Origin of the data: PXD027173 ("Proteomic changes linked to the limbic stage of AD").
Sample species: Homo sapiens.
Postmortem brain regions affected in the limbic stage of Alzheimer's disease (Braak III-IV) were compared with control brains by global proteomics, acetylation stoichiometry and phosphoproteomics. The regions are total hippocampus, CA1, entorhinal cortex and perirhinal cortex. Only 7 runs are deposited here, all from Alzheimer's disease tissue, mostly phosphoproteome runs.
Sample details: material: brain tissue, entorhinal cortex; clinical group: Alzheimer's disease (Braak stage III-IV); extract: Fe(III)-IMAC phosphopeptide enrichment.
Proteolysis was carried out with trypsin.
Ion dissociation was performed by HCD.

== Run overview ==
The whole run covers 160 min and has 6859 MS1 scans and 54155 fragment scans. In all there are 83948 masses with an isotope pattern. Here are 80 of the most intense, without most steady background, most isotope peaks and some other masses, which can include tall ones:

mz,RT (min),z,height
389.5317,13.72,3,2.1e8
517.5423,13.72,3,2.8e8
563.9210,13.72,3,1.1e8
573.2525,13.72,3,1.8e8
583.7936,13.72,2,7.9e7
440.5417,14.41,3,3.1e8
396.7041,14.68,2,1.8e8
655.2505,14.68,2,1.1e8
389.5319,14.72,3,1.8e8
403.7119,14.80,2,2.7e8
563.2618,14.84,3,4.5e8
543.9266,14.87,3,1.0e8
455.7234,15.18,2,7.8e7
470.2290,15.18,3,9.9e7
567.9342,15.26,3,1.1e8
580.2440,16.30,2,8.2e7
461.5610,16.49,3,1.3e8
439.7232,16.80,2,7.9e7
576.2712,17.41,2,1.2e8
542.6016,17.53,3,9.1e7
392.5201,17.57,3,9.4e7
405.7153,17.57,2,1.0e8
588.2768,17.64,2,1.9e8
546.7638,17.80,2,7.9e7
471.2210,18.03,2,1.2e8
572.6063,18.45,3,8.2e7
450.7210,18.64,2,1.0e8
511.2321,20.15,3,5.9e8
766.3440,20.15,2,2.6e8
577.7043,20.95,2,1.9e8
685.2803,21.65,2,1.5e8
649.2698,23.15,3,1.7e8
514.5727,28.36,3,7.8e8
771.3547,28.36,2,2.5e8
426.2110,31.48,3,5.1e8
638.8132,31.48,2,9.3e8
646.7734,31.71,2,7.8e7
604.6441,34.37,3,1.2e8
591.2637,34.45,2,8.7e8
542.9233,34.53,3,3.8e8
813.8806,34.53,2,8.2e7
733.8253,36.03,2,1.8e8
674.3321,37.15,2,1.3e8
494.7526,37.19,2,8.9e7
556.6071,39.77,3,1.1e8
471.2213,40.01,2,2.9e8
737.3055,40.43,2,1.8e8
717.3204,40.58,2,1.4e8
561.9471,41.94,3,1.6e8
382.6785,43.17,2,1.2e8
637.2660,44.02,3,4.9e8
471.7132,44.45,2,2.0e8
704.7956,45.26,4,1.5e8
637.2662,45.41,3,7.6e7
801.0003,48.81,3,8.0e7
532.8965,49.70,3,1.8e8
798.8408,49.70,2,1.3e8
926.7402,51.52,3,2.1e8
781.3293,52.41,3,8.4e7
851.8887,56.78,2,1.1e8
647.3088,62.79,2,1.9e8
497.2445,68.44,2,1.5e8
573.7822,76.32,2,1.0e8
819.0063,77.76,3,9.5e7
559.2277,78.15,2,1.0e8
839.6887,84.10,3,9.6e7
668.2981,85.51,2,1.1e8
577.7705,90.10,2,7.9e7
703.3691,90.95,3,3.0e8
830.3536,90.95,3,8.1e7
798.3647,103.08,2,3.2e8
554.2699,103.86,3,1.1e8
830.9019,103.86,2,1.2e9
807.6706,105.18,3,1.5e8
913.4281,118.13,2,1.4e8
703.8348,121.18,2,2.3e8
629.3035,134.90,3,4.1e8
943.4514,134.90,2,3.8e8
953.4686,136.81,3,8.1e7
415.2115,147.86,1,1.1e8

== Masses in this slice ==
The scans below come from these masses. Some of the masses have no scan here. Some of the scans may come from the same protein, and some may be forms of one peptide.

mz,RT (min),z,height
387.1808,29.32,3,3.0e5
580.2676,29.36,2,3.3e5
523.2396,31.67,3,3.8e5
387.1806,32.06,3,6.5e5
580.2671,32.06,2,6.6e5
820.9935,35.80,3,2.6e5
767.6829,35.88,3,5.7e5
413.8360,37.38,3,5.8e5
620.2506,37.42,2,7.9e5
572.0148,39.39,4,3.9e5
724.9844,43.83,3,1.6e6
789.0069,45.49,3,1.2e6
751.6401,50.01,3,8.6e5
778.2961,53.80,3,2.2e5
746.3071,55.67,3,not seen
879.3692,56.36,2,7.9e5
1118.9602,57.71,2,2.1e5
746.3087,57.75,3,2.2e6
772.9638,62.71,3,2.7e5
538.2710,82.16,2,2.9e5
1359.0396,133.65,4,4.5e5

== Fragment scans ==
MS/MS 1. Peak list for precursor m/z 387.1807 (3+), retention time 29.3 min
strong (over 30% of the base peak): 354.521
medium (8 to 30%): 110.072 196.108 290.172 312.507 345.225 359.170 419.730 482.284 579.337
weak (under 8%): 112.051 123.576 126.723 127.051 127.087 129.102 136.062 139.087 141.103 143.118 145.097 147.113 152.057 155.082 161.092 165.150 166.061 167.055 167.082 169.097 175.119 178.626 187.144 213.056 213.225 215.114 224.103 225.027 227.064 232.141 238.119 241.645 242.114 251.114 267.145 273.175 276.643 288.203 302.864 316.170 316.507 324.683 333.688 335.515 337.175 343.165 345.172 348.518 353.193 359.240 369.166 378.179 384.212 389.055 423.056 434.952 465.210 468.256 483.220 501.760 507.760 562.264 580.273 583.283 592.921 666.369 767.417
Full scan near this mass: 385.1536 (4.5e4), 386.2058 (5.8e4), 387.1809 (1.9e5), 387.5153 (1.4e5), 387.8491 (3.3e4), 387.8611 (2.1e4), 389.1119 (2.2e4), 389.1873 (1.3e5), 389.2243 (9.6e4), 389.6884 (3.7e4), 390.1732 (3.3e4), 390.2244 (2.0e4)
Matched peaks: precursor-H3PO4 3+ 354.521, y3 345.225, y8 2+ 419.730, H immonium 110.072, y5 2+ 290.172, y9 3+ 312.507, y4 482.284, y5 579.337, b8-H3PO4 2+ 359.170, y2 232.141, b2-H3PO4 127.051, y6 2+ 333.688, y7 767.417, y6 666.369, b6-H3PO4 483.220, b3-H3PO4 224.103, b7-H3PO4 580.273, y4 2+ 241.645, y9 2+ 468.256, y1 175.119, y7 2+ 384.212, int PA-CO 141.103, y6-H2O 2+ 324.683, b2 225.027, int PA 169.097, y2-NH3 215.114
Likeliest peptide: GS(ph)PATSPHLGR (high)
From: Ras and Rab interactor 1 (RIN1, Q13671)

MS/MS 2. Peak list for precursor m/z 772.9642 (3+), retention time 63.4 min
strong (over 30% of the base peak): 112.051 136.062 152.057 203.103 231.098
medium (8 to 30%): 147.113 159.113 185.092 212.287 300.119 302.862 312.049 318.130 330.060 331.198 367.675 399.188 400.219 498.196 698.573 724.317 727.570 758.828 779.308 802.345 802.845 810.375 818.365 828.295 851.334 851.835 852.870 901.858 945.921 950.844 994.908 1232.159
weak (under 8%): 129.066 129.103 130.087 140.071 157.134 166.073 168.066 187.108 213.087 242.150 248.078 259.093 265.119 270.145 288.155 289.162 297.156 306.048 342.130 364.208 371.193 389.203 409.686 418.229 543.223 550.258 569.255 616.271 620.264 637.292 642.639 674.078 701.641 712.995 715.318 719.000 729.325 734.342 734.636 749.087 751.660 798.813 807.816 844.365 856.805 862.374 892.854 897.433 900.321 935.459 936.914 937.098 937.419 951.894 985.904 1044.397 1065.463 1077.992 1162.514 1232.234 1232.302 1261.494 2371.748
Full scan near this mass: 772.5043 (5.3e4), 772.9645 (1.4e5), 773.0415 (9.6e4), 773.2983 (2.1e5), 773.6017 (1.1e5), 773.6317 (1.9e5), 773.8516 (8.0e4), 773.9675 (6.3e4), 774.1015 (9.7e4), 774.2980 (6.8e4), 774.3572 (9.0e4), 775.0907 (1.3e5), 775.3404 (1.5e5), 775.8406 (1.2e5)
Matched peaks: b2 231.098, a2 203.103, b3-H2O 300.119, y17-H3PO4 2+ 901.858, y3 331.198, b3 318.130, y14-H3PO4 2+ 779.308, y19-H3PO4 2+ 994.908, y16-H3PO4 2+ isotope 851.835, b4-H2O 399.188, y14 2+ 828.295, y17 2+ 950.844, y4-H3PO4 400.219, y16-H3PO4 2+ 851.334, y7 810.375, y4 498.196, y1 147.113, b2-H2O 213.087, y1-H2O 129.103, y15 2+ 856.805, y15-H3PO4 2+ 807.816, y10-H3PO4 1065.463, y16 2+ 900.321, int SVT 288.155, int SVT-H2O 270.145, y11-H3PO4 1162.514, y1-NH3 130.087
Likeliest peptide: TESVTSGPMS(ph)PEGS(ph)PSKS(ph)PSK (fairly high)
From: Beta-adducin (ADD2, P35612)

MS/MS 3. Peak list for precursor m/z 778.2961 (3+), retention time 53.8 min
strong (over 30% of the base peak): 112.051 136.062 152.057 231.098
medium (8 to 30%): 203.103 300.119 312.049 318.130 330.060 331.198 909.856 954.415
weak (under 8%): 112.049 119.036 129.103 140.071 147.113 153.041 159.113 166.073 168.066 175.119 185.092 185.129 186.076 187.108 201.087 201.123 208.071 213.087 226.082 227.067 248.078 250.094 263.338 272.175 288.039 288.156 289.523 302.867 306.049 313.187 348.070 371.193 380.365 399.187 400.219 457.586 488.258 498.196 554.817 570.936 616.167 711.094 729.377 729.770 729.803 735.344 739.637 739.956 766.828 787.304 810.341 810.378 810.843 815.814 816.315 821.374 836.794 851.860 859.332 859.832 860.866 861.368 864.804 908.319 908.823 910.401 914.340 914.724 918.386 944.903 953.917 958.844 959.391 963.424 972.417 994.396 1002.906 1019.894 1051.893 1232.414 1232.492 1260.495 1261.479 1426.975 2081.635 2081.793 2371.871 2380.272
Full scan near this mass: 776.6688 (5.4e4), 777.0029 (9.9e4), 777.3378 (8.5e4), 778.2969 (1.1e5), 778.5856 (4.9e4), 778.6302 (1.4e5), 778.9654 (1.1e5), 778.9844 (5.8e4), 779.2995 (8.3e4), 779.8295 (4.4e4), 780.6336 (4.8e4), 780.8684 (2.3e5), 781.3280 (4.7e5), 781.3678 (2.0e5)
Compared with scan 2, this peptide measures about 16.00 Da heavier. The peaks in common include that scan's b2, b3, y1, y3, y4 and y7. Moved by the same mass, divided by the ion's charge: scan 2's y15 2+ to 864.804, y16 2+ to 908.319, y17 2+ to 958.844.
Matched peaks: b2 231.098, a2 203.103, b3-H2O 300.119, b3 318.130, y3 331.198, y17-H3PO4 2+ 909.856, y19-H3PO4 2+ 1002.906, b4-H2O 399.187, y4 498.196, y1-H2O 129.103, y16-H3PO4 2+ isotope 859.832, y17 2+ 958.844, y15-H3PO4 2+ isotope 816.315, y16-H3PO4 2+ 859.332, y15-H3PO4 2+ 815.814, y7 810.378, y15 2+ 864.804, y4-H3PO4 400.219, y16 2+ isotope 908.823, y14-H3PO4 2+ 787.304, int SVT 288.156, y19 2+ 1051.893, b2-H2O 213.087, y18-H3PO4 2+ 959.391, y3-H2O 313.187, y19-CH4SO 2+ 1019.894, y16 2+ 908.319, y1 147.113, y11 1260.495
Likeliest peptide: TESVTSGPM(ox)S(ph)PEGS(ph)PSKS(ph)PSK (fairly high)
From: Beta-adducin (ADD2, P35612)

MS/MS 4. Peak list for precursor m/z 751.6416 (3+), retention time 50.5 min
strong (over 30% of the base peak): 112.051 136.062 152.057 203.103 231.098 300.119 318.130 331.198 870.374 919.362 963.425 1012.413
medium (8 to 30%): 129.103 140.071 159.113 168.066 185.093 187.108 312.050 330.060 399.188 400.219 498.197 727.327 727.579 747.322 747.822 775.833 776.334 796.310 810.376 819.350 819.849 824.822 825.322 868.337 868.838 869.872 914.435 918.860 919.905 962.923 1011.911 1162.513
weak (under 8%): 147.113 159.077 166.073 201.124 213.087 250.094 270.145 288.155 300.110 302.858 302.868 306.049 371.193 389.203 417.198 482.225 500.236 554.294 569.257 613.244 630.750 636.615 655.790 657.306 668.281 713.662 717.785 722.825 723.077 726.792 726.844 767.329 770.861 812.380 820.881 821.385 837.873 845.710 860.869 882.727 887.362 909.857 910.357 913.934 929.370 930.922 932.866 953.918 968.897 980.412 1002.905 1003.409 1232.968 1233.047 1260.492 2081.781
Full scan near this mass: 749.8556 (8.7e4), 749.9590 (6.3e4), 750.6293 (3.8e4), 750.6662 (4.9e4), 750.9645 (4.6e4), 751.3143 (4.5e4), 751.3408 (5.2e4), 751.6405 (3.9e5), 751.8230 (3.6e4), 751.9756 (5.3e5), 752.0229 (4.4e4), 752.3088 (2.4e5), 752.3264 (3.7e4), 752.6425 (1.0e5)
Relative to scan 3, the neutral mass is about 79.96 Da lighter. The peaks in common include that scan's b2, b3, y1, y3, y4, y7 and y11. Moved by the same mass, divided by the ion's charge: that scan's y15 2+ to 824.822, y16 2+ to 868.337, y17 2+ to 918.860, y19 2+ to 1011.911.
Matched peaks: b2 231.098, a2 203.103, y19-H3PO4 2+ isotope 963.425, b3-H2O 300.119, b3 318.130, y17 2+ isotope 919.362, y17-H3PO4 2+ isotope 870.374, y3 331.198, y19 2+ isotope 1012.413, y19-H3PO4 2+ 962.923, y17 2+ 918.860, y17-H3PO4 2+ 869.872, y16 2+ isotope 868.838, y16-H3PO4 2+ isotope 819.849, y19 2+ 1011.911, y15-H3PO4 2+ isotope 776.334, y15 2+ isotope 825.322, y16-H3PO4 2+ 819.350, b4-H2O 399.188, y4-H3PO4 400.219, y16 2+ 868.337, y15-H3PO4 2+ 775.833, int SV-CO 159.113, y15 2+ 824.822, y14 2+ 796.310, y1-H2O 129.103, y14-H3PO4 2+ isotope 747.822, y14-H3PO4 2+ 747.322, y4 498.197, int SP 185.093, y7 810.376, int SV 187.108, y11-H3PO4 1162.513, y11 1260.492, y17-H2O 2+ isotope 910.357, a4 389.203, b4 417.198, y1 147.113, int SVT 288.155, y19-H2O 2+ isotope 1003.409, y17-H2O 2+ 909.857, int SVT-H2O 270.145, b5-H2O 500.236, b2-H2O 213.087, y19-H2O 2+ 1002.905, y11 2+ 630.750, int VT 201.124
Likeliest peptide: TESVTSGPM(ox)SPEGS(ph)PSKS(ph)PSK (high)
From: Beta-adducin (ADD2, P35612)

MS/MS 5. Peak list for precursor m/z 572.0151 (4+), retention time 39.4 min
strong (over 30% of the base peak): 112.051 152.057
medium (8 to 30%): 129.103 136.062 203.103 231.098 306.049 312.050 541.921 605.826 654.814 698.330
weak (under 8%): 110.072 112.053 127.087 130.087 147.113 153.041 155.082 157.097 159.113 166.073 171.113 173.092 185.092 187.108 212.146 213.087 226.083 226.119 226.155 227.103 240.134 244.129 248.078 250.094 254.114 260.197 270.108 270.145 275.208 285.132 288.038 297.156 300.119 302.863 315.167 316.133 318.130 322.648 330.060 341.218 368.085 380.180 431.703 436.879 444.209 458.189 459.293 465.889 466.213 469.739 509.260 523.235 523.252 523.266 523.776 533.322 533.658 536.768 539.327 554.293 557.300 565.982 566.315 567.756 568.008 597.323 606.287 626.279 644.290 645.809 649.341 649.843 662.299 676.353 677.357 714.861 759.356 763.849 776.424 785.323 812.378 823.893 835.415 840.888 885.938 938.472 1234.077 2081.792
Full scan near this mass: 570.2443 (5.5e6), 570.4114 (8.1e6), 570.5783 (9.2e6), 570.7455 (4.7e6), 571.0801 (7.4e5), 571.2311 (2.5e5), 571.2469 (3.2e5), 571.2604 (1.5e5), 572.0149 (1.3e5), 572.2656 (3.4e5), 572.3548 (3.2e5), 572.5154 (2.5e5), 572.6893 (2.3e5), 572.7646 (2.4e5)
Against scan 2, the neutral mass is about 31.84 Da lighter. Shared peaks include that scan's b2, b3 and y1. Moved by the same mass, divided by the ion's charge: scan 2's y14 2+ to 812.378 (y15 2+ here), y15 2+ to 840.888 (y16 2+ here).
Matched peaks: y1-H2O 129.103, y12 2+ 654.814, y13 2+ 698.330, y12-H3PO4 2+ 605.826, y15 3+ 541.921, b2 231.098, a2 203.103, y1 147.113, y12 3+ 436.879, b7-H2O 644.290, b7 662.299, y4 459.293, y13-H3PO4 2+ isotope 649.843, y14-H3PO4 2+ 714.861, y13-H3PO4 2+ 649.341, b3-H2O 300.119, y14 2+ 763.849, y12-H2O 2+ 645.809, y1-NH3 130.087, b2-H2O 213.087, y8 938.472, int PMS 316.133, y16 2+ 840.888, precursor-NH3 4+ isotope 568.008, y2 275.208, y11 2+ 606.287, y8 2+ 469.739, y15 2+ 812.378, precursor-NH3 4+ 567.756, y18-H3PO4 2+ 885.938, y11-H3PO4 2+ 557.300, y13 3+ 465.889, b8 759.356, b3 318.130, y17-H3PO4 2+ 835.415
Likeliest peptide: TESVTSGPMSPEGSPSKS(ph)PSKK (medium); TESVTSGPMSPEGSPS(ph)KSPSKK (very low)
From: Beta-adducin (ADD2, P35612)

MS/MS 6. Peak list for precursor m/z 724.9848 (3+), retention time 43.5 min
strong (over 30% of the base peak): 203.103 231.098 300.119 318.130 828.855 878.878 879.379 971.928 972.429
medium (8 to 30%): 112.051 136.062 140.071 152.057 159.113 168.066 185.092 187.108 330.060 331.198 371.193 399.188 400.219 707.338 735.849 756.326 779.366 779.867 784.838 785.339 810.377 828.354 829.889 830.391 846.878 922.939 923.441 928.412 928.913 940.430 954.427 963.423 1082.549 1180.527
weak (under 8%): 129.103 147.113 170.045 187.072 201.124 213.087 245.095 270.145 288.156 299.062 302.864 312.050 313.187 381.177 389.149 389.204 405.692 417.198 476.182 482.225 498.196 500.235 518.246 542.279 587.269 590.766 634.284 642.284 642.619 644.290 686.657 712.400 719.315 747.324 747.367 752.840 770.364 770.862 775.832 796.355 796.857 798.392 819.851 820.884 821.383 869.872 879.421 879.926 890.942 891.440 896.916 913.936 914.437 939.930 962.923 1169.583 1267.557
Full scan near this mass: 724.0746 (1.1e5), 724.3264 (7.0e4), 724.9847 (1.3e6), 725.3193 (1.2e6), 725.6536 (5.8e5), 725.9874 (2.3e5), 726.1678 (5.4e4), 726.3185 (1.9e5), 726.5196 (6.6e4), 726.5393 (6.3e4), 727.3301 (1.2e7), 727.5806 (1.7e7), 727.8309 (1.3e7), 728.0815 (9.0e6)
Relative to scan 4, this peptide measures about 79.97 Da lighter. Shared peaks include that scan's b2, b3, b4, y1, y3, y4 and y7. Moved by the same mass, divided by the ion's charge: scan 4's y11 to 1180.527, y11 2+ to 590.766, y14 2+ to 756.326, y15 2+ to 784.838, y16 2+ to 828.354.
Matched peaks: b2 231.098, a2 203.103, y19 2+ isotope 972.429, y17 2+ isotope 879.379, y17 2+ 878.878, b3-H2O 300.119, y19 2+ 971.928, b3 318.130, y16 2+ isotope 828.855, y19-H3PO4 2+ isotope 923.441, y16 2+ 828.354, y17-H3PO4 2+ isotope 830.391, y15 2+ isotope 785.339, b4-H2O 399.188, y3 331.198, y15 2+ 784.838, y17-H3PO4 2+ 829.889, y4-H3PO4 400.219, y19-H3PO4 2+ 922.939, y16-H3PO4 2+ isotope 779.867, y14 2+ 756.326, y16-H3PO4 2+ 779.366, y7 810.377, y18 2+ isotope 928.913, y15-H3PO4 2+ 735.849, y11 1180.527, int SP 185.092, int SV-CO 159.113, y19-NH3 2+ 963.423, y17-CH4SO 2+ 846.878, y9 954.427, y14-H3PO4 2+ 707.338, int SV 187.108, y18 2+ 928.412, y19-CH4SO 2+ isotope 940.430, y11-H3PO4 1082.549, y17-H2O 2+ 869.872, y11 2+ 590.766, y16-CH4SO 2+ isotope 796.857, int SGPM(ox) 389.149, y19-CH4SO 2+ 939.930, a4 389.204, int SVT 288.156, y4 498.196, y18-H3PO4 2+ isotope 879.926, precursor-NH3 3+ 719.315, y1-H2O 129.103, y19-H2O 2+ 962.923, b5-H2O 500.235, b5 518.246, y7-H3PO4 712.400, int SVT-H2O 270.145, y7 2+ 405.692, b4 417.198, int PM(ox) 245.095, y16-CH4SO 2+ 796.355, y15-CH4SO 2+ 752.840, y12 1267.557, b2-H2O 213.087, y14-H2O 2+ 747.324, y1 147.113, y15-H2O 2+ 775.832, y3-H2O 313.187, y18-H3PO4 2+ 879.421, int EG 187.072, b6-H2O 587.269, y12 2+ 634.284, b7-H2O 644.290, y12-H3PO4 1169.583, int VT 201.124
Likeliest peptide: TESVTSGPM(ox)SPEGSPSKS(ph)PSK (high)
From: Beta-adducin (ADD2, P35612)

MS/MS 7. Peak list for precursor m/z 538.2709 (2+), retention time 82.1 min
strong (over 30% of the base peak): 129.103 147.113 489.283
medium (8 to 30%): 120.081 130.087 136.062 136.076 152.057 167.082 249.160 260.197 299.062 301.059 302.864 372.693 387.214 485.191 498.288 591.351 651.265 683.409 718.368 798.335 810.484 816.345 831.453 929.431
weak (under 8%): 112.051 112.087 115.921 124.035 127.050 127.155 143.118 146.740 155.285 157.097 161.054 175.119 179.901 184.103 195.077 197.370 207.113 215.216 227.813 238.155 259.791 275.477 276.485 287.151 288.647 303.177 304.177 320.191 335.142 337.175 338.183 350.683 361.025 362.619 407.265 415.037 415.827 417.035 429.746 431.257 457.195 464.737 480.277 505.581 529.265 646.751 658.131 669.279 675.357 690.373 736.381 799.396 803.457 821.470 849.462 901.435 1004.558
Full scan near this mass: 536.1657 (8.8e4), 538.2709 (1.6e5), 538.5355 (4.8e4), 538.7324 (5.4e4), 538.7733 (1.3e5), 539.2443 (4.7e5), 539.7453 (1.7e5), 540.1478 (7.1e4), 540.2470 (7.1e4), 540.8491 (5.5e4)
Matched peaks: precursor-H3PO4 2+ 489.283, y1 147.113, y1-H2O 129.103, y1-NH3 130.087, y5 591.351, F immonium 120.081, y2 260.197, b3-H3PO4 387.214, b7 929.431, b6-H2O 798.335, b3 485.191, b6-H3PO4 718.368, b7-H3PO4 831.453, b5-H2O 651.265, b6 816.345, precursor-H2O 2+ 529.265, a7 901.435, b2 304.177, y3 407.265, b2-NH3 287.151, y7 2+ 464.737, b5 669.279, b5 2+ 335.142, a3 457.195, R-NH3 immonium 112.087
Likeliest peptide: FRT(ph)PSFLK (high)
From: Beta-adducin (ADD2, P35612) (or a close relative)

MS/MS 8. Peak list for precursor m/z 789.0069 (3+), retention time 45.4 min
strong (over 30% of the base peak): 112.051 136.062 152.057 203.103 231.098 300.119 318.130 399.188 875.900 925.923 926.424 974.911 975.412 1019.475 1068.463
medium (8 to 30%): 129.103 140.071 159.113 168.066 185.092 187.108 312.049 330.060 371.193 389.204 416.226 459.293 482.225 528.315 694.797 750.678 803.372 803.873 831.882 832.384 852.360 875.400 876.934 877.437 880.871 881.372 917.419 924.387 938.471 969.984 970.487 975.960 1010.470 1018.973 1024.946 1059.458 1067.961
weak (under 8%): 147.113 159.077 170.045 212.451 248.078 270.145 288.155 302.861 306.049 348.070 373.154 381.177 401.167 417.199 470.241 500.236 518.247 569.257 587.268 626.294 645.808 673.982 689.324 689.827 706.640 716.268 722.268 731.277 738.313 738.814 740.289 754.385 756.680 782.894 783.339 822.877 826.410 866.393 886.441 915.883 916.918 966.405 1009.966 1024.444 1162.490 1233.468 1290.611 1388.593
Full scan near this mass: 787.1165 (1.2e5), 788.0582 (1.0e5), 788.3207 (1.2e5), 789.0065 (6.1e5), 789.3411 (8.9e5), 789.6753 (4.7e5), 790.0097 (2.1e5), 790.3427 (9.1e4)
Compared with scan 2, this peptide measures about 48.13 Da heavier. The peaks in common include that scan's b2, b3 and y1. Shifted by that mass, divided by the ion's charge: scan 2's y14 2+ to 852.360 (y15 2+ here), y15 2+ to 880.871 (y16 2+ here), y16 2+ to 924.387 (y17 2+ here), y17 2+ to 974.911 (y18 2+ here).
Matched peaks: b2 231.098, a2 203.103, y18-H3PO4 2+ isotope 926.424, y18 2+ isotope 975.412, b3-H2O 300.119, b3 318.130, y20-H3PO4 2+ isotope 1019.475, y18-H3PO4 2+ 925.923, y18 2+ 974.911, b4-H2O 399.188, y4 459.293, y16 2+ isotope 881.372, y17 2+ 924.387, y16-H3PO4 2+ isotope 832.384, y20-H3PO4 2+ 1018.973, y16 2+ 880.871, y15-H3PO4 2+ isotope 803.873, y20 2+ 1067.961, y16-H3PO4 2+ 831.882, int SV-CO 159.113, y15-H3PO4 2+ 803.372, y15 2+ 852.360, y17-H3PO4 2+ 875.400, y19 2+ isotope 1024.946, int SV 187.108, y8 938.471, int SP 185.092, y12 2+ 694.797, y1-H2O 129.103, y5-H3PO4 528.315, a4 389.204, precursor-NH3 3+ 783.339, y12 1388.593, b4 417.199, b5 518.247, y5 626.294, b5-H2O 500.236, y18-NH3 2+ 966.405, y12-H3PO4 1290.611, int SVT 288.155, int SVT-H2O 270.145, y12-H3PO4 2+ 645.808, y6 754.385, y13 2+ isotope 738.814, y1 147.113, y19 2+ 1024.444, y13 2+ 738.313, y13-H3PO4 2+ isotope 689.827, y13-H3PO4 2+ 689.324, y10 1162.490, b6-H2O 587.268, int SGPM 373.154
Likeliest peptide: TESVTSGPMSPEGS(ph)PSKS(ph)PSKK (fairly high)
From: Beta-adducin (ADD2, P35612)

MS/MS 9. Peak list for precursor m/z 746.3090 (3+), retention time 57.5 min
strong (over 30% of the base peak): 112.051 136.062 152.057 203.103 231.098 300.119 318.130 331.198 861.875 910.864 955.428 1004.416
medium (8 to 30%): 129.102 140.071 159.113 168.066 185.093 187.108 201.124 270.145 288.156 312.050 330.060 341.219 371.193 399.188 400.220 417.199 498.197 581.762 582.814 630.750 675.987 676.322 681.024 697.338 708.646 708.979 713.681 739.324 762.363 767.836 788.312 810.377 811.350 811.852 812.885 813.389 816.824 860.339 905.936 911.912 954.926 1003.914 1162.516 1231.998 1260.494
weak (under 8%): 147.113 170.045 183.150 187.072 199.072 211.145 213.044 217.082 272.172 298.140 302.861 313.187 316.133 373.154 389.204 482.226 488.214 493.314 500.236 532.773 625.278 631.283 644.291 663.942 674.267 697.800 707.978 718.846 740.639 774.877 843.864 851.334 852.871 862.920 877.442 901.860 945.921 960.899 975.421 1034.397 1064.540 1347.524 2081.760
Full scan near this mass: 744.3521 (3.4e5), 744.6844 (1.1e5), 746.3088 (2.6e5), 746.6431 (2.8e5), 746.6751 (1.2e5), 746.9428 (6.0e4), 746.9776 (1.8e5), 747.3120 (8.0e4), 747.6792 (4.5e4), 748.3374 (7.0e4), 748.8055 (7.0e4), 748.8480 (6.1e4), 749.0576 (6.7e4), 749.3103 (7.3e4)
Compared with scan 2, this peptide measures about 79.97 Da lighter. Shared peaks include scan 2's b2, b3, y1, y3, y4 and y7. Shifted by that mass, divided by the ion's charge: that scan's y14 2+ to 788.312, y15 2+ to 816.824, y16 2+ to 860.339, y17 2+ to 910.864.
Matched peaks: b2 231.098, a2 203.103, b3-H2O 300.119, b3 318.130, y19-H3PO4 2+ isotope 955.428, y3 331.198, y17-H3PO4 2+ 861.875, y17 2+ 910.864, y19 2+ isotope 1004.416, b4-H2O 399.188, y19-H3PO4 2+ 954.926, y15-H3PO4 2+ 767.836, y16-H3PO4 2+ isotope 811.852, y16-H3PO4 2+ 811.350, y11 1260.494, y16 2+ 860.339, y15 2+ 816.824, y7 810.377, y4-H3PO4 400.220, y14-H3PO4 2+ 739.324, int SP 185.093, y19 2+ 1003.914, y11-H3PO4 1162.516, y1-H2O 129.102, int SV-CO 159.113, y4 498.197, int SV 187.108, y14 2+ 788.312, int SVT 288.156, int VT 201.124, int SVT-H2O 270.145, b4 417.199, y11-H3PO4 2+ 581.762, y11 2+ 630.750, y1 147.113, y12 2+ 674.267, y17-H2O 2+ 901.860, int ES 217.082, y12-H3PO4 2+ 625.278, int SGPM 373.154, precursor-NH3 3+ 740.639, y9 1034.397, y12 1347.524, a4 389.204, y3-H2O 313.187, y16-H2O 2+ 851.334, b5-H2O 500.236, int ES-H2O 199.072, int PMS 316.133, b7-H2O 644.291, int EG 187.072
Likeliest peptide: TESVTSGPMSPEGS(ph)PSKS(ph)PSK (fairly high)
From: Beta-adducin (ADD2, P35612)

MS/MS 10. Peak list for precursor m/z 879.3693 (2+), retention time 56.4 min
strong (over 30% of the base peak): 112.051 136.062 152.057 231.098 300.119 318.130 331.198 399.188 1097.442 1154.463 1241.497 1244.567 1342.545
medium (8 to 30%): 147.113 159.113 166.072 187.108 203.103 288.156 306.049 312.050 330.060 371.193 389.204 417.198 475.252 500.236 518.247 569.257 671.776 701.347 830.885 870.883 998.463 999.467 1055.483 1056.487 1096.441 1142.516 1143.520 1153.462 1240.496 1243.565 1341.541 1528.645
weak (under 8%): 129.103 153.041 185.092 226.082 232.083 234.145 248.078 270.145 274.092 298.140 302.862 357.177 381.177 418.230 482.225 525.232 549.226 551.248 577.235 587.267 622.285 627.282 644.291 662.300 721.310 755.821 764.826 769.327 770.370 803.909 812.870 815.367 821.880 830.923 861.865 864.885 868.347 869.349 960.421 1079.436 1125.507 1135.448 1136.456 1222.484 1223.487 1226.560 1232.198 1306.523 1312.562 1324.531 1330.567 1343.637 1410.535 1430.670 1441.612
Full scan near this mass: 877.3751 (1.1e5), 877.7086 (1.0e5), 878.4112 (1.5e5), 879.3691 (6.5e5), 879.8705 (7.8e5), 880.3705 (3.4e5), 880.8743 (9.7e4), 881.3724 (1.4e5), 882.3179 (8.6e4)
Compared with scan 9, the neutral mass is about 479.18 Da lighter. Recurring here: scan 9's b2, b3, b4, y1 and y3. Moved by the same mass, divided by the ion's charge: scan 9's y12 to 868.347 (y8 here), y15 2+ to 577.235 (y11 2+ here).
Matched peaks: b2 231.098, b3-H2O 300.119, y3 331.198, b3 318.130, b4-H2O 399.188, a2 203.103, y7 701.347, y11 1153.462, y12 1240.496, y13 1341.541, y11-H3PO4 1055.483, y10 1096.441, int SVT 288.156, int SV-CO 159.113, y12-H3PO4 1142.516, y13-H3PO4 1243.565, y10-H3PO4 998.463, y5 475.252, b5-H2O 500.236, y1 147.113, b4 417.198, b5 518.247, int SV 187.108, a4 389.204, y1-H2O 129.103, int SVT-H2O 270.145, int SP 185.092, y4 418.230, b7-H2O 644.291, y8-H3PO4 770.370, y8 868.347, y2 234.145, y11-H2O isotope 1136.456, y12-H2O isotope 1223.487, y11 2+ 577.235, y11-H2O 1135.448, y13-H3PO4 2+ 622.285, b7 662.300, y12-H2O 1222.484, b6-H2O 587.267
Likeliest peptide: TESVTSGPMS(ph)PEGSPSK (high)
From: Beta-adducin (ADD2, P35612)

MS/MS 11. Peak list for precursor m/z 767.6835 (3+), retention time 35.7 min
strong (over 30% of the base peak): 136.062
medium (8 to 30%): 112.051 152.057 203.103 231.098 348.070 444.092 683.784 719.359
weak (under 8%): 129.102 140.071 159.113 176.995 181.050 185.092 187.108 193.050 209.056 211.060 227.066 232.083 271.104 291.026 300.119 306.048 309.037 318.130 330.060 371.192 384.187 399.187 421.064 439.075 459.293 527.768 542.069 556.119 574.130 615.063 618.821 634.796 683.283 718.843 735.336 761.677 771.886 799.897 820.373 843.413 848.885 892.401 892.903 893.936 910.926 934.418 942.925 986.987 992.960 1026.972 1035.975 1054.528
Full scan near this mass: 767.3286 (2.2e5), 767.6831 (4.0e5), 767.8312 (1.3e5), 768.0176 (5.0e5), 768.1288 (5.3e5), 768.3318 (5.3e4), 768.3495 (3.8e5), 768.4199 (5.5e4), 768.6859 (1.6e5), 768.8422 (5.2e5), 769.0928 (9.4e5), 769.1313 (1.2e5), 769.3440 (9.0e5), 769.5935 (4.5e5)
Matched peaks: b2 231.098, a2 203.103, y18 2+ 942.925, y20 2+ 1035.975, y17 2+ isotope 892.903, b3-H2O 300.119, y17 2+ 892.401, b3 318.130, y18-H3PO4 2+ 893.936, y20-H3PO4 2+ 986.987, y16 2+ 848.885, b4-H2O 399.187, y15 2+ 820.373, y4 459.293, y17-H3PO4 2+ 843.413, y1-H2O 129.102, y18-CH4SO 2+ 910.926, y16-H3PO4 2+ 799.897, precursor-H2O 3+ 761.677, y20-H2O 2+ 1026.972, y18-NH3 2+ 934.418
Likeliest peptide: TESVTSGPM(ox)SPEGSPSKS(ph)PSKK (low); TESVTSGPM(ox)SPEGS(ph)PSKSPSKK (very low); TESVTSGPM(ox)S(ph)PEGSPSKSPSKK (very low); TESVTSGPM(ox)SPEGSPS(ph)KSPSKK (very low)
From: Beta-adducin (ADD2, P35612)

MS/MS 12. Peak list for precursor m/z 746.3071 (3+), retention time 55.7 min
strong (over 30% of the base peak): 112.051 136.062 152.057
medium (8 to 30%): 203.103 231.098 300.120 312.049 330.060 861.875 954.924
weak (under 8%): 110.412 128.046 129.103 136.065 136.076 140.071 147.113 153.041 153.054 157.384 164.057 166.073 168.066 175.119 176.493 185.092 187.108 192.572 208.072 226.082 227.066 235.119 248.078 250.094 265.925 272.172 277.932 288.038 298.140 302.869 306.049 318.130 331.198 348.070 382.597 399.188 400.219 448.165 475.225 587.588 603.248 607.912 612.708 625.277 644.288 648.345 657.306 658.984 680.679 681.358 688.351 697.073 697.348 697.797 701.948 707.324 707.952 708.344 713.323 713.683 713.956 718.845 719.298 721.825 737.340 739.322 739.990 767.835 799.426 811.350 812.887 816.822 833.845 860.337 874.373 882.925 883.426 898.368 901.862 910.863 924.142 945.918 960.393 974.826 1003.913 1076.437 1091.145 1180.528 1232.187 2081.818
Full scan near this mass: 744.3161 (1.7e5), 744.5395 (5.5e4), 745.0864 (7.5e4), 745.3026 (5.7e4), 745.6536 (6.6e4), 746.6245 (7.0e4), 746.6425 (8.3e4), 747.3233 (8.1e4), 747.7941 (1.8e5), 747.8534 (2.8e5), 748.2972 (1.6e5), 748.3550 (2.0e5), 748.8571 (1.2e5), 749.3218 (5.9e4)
Same precursor as scan 9, but 2 min earlier. A modification may sit on another residue here, which would move the fragments between the two sites. Shared peaks include scan 9's b2, b3, y1, y3, y15 2+, y16 2+, y17 2+ and y19 2+.
Matched peaks: b2 231.098, y17-H3PO4 2+ 861.875, a2 203.103, b3-H2O 300.120, y19-H3PO4 2+ 954.924, b3 318.130, y15-H3PO4 2+ 767.835, y14-H3PO4 2+ 739.322, y17 2+ 910.863, y3 331.198, y15 2+ 816.822, y4-H3PO4 400.219, y19 2+ 1003.913, y8-H3PO4 799.426, y1-H2O 129.103, y16-H3PO4 2+ 811.350, b4-H2O 399.188, y6 713.323, b7-H2O 644.288, y16 2+ 860.337, y18 2+ 960.393, y17-H2O 2+ 901.862, y1 147.113, y11 1180.528, y12-H3PO4 2+ 625.277
Likeliest peptide: TESVTSGPMS(ph)PEGSPSKS(ph)PSK (fairly high)
From: Beta-adducin (ADD2, P35612)

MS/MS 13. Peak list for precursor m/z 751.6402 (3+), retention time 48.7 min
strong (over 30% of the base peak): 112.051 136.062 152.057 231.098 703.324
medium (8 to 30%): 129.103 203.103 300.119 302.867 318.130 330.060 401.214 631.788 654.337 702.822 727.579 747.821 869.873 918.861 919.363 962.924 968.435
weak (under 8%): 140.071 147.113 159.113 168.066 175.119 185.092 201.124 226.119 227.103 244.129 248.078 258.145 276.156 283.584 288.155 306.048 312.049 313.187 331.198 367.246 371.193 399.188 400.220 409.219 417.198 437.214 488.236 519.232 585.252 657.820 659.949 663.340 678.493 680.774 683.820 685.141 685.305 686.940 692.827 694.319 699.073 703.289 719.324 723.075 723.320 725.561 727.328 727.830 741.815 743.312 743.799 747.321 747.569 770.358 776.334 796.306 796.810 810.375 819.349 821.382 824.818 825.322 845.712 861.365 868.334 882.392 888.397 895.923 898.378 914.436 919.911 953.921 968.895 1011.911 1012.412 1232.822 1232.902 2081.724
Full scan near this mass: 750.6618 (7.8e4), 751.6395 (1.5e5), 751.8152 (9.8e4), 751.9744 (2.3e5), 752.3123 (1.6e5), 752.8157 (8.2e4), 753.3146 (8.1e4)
Same precursor as scan 4, but 2 min earlier. Shared peaks include scan 4's y1, y3, y7, y14 2+, y15 2+, y16 2+, y17 2+ and y19 2+.
Matched peaks: b2 231.098, a2 203.103, b3-H2O 300.119, y17-H3PO4 2+ 869.873, y17 2+ isotope 919.363, y14-H3PO4 2+ isotope 747.821, y1-H2O 129.103, b3 318.130, y17 2+ 918.861, y19-H3PO4 2+ 962.924, y3 331.198, y16-H3PO4 2+ 819.349, y19 2+ isotope 1012.412, y14-H3PO4 2+ 747.321, y15 2+ isotope 825.322, y7 810.375, b4-H2O 399.188, y16 2+ 868.334, y4-H3PO4 400.220, y19 2+ 1011.911, y14 2+ isotope 796.810, y1 147.113, b4 417.198, y15 2+ 824.818, y14 2+ 796.306, int SVT 288.155, y3-H2O 313.187
Likeliest peptide: TESVTSGPM(ox)SPEGS(ph)PSKS(ph)PSK (low); TESVTSGPM(ox)S(ph)PEGSPSKS(ph)PSK (very low)
From: Beta-adducin (ADD2, P35612)

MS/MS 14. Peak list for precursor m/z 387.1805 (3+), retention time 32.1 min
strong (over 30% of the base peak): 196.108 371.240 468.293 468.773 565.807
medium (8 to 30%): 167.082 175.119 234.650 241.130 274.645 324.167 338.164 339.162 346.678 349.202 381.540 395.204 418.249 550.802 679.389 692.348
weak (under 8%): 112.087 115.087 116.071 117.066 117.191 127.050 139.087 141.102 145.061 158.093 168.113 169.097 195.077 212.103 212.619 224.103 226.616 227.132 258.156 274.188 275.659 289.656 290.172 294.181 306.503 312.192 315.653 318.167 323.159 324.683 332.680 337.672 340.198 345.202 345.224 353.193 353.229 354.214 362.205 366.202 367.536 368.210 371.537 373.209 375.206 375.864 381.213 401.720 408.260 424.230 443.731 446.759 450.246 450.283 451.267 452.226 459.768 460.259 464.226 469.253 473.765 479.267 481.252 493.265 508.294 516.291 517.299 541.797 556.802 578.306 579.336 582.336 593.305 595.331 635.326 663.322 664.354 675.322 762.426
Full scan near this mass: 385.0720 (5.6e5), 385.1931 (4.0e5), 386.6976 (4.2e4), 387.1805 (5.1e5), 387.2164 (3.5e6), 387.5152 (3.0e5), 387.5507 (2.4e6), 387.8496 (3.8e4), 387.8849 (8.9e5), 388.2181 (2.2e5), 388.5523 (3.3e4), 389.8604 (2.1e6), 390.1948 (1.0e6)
Same precursor as scan 1, but 3 min later. A modification may sit on another residue here, which would move the fragments between the two sites. The peaks in common include that scan's y1, y3, y5 and y5 2+.
Matched peaks: y1 175.119, y9 3+ 339.162, b3-H2O 224.103, y5 2+ 290.172, y1-NH3 158.093, y6-H3PO4 2+ 324.683, b2 145.061, y3 345.224, R-NH3 immonium 112.087, a2 117.066, y5 579.336, b2-H2O 127.050, y7-H3PO4 2+ 375.206
Likeliest peptide: GSPATS(ph)PHLGR (fairly high)
From: Ras and Rab interactor 1 (RIN1, Q13671)

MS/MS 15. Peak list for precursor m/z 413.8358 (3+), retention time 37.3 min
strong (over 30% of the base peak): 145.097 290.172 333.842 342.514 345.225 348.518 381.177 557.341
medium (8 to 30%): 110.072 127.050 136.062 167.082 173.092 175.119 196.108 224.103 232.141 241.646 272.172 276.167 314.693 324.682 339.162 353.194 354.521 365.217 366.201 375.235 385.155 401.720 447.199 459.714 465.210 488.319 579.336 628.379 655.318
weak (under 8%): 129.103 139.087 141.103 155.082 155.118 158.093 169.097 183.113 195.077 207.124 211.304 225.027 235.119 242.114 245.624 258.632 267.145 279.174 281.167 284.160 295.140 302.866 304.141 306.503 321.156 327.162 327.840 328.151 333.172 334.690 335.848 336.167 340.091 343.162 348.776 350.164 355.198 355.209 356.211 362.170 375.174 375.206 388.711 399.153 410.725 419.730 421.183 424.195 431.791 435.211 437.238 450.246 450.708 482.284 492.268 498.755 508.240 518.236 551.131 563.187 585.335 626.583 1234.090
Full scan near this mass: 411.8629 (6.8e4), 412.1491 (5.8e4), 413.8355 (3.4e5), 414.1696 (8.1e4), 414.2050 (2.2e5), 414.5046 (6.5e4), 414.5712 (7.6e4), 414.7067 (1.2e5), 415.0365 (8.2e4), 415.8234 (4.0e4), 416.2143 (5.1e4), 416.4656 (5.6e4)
Against scan 1, this peptide measures about 79.97 Da heavier. Recurring here: that scan's b2, y1, y2, y3, y4, y4 2+, y5 and y5 2+. Moved by the same mass, divided by the ion's charge: scan 1's y7 2+ to 424.195, y8 2+ to 459.714, y9 2+ to 508.240, y9 3+ to 339.162.
Matched peaks: precursor-H3PO4 3+ 381.177, y5 2+ 290.172, y3 345.225, y6-H3PO4 2+ 324.682, y4 2+ 241.646, b3-H3PO4 224.103, b2-H3PO4 127.050, y9 3+ 339.162, y2 232.141, y5 579.336, H immonium 110.072, y1 175.119, y8 2+ 459.714, y4 482.284, b8-H3PO4 2+ 399.153, y9 2+ 508.240, b2 225.027, y8-H3PO4 2+ 410.725, y7-H3PO4 2+ 375.206, b4-H3PO4 295.140, b6-H3PO4 563.187, y7 2+ 424.195, int ATS(ph) 340.091, y8-H2O 2+ 450.708, y1-NH3 158.093
Likeliest peptide: GS(ph)PATS(ph)PHLGR (fairly high); GS(ph)PAT(ph)SPHLGR (very low)
From: Ras and Rab interactor 1 (RIN1, Q13671)

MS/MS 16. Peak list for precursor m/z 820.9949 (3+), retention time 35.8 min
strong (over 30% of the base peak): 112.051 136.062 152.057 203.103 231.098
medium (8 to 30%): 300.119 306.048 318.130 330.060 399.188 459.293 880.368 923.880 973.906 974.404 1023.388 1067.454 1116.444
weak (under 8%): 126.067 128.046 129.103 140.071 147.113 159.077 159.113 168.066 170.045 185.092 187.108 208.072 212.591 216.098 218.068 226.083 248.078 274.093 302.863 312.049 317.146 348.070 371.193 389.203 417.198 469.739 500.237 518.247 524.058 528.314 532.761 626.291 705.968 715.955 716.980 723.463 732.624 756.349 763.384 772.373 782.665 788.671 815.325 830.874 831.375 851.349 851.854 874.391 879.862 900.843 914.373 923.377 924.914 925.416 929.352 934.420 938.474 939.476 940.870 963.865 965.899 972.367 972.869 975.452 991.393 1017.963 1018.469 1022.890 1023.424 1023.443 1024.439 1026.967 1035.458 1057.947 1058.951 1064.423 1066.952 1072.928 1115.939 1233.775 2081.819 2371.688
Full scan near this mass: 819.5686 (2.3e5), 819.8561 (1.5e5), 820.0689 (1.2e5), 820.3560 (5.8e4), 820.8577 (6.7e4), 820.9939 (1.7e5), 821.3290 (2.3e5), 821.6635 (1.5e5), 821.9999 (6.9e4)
Compared with scan 8, the neutral mass is about 95.96 Da heavier. Shared peaks include that scan's b2, b3, b4, b5, y1, y4, y5 and y8. Shifted by that mass, divided by the ion's charge: scan 8's y17 2+ to 972.367, y18 2+ to 1022.890, y20 2+ to 1115.939.
Matched peaks: b2 231.098, a2 203.103, y18-H3PO4 2+ isotope 974.404, y20-H3PO4 2+ isotope 1067.454, b3-H2O 300.119, y4 459.293, b3 318.130, b4-H2O 399.188, y18-H3PO4 2+ 973.906, y20-H3PO4 2+ 1066.952, precursor-NH3 3+ 815.325, y5 626.291, b4 417.198, y18 2+ 1022.890, y1-H2O 129.103, y17-H3PO4 2+ 923.377, y8 2+ 469.739, a4 389.203, y19-H3PO4 2+ 1023.443, y20 2+ 1115.939, y17 2+ 972.367, y16-H3PO4 2+ 879.862, b5 518.247, y15-H3PO4 2+ isotope 851.854, y5-H3PO4 528.314, y1 147.113, y10-H3PO4 2+ 532.761, y8 isotope 939.476, y8 938.474, y15-H3PO4 2+ 851.349, b5-H2O 500.237
Likeliest peptide: TESVTSGPM(ox)S(ph)PEGS(ph)PSKS(ph)PSKK (fairly high)
From: Beta-adducin (ADD2, P35612)

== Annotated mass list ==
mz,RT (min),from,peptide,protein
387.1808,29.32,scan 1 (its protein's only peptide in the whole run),GS(ph)PATSPHLGR,RIN1 (rests on one peptide)
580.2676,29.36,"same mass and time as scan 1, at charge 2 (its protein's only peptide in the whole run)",GS(ph)PATSPHLGR,RIN1 (rests on one peptide)
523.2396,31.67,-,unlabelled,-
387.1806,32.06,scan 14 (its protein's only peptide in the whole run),GSPATS(ph)PHLGR,RIN1 (rests on one peptide)
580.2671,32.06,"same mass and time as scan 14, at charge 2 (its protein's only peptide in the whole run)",GSPATS(ph)PHLGR,RIN1 (rests on one peptide)
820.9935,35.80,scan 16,TESVTSGPM(ox)S(ph)PEGS(ph)PSKS(ph)PSKK,ADD2
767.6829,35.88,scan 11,TESVTSGPM(ox)SPEGSPSKS(ph)PSKK (site uncertain),ADD2
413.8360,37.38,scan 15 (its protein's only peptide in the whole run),GS(ph)PATS(ph)PHLGR (site uncertain),RIN1 (rests on one peptide)
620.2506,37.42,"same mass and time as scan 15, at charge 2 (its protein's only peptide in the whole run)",GS(ph)PATS(ph)PHLGR (site uncertain),RIN1 (rests on one peptide)
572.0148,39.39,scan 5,TESVTSGPMSPEGSPSKS(ph)PSKK (site uncertain),ADD2
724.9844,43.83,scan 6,TESVTSGPM(ox)SPEGSPSKS(ph)PSK,ADD2
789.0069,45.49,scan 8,TESVTSGPMSPEGS(ph)PSKS(ph)PSKK,ADD2
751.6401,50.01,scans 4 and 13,TESVTSGPM(ox)SPEGS(ph)PSKS(ph)PSK,ADD2
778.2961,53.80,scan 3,TESVTSGPM(ox)S(ph)PEGS(ph)PSKS(ph)PSK,ADD2
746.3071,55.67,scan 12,TESVTSGPMS(ph)PEGSPSKS(ph)PSK,ADD2
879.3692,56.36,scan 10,TESVTSGPMS(ph)PEGSPSK,ADD2
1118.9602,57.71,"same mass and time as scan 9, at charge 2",TESVTSGPMSPEGS(ph)PSKS(ph)PSK,ADD2
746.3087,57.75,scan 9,TESVTSGPMSPEGS(ph)PSKS(ph)PSK,ADD2
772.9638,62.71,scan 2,TESVTSGPMS(ph)PEGS(ph)PSKS(ph)PSK,ADD2
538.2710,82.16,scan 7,FRT(ph)PSFLK,ADD2 (or a close relative)
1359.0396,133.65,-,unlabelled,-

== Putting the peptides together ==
- Scans 2, 3, 4, 5, 6, 7, 8, 9, 10, 11, 12, 13 and 16: 4 peptides of Beta-adducin (ADD2, P35612). These scans cover residues 684-705 and 709-716 of its 726 residues. 1 of the peptides could also come from a close relative.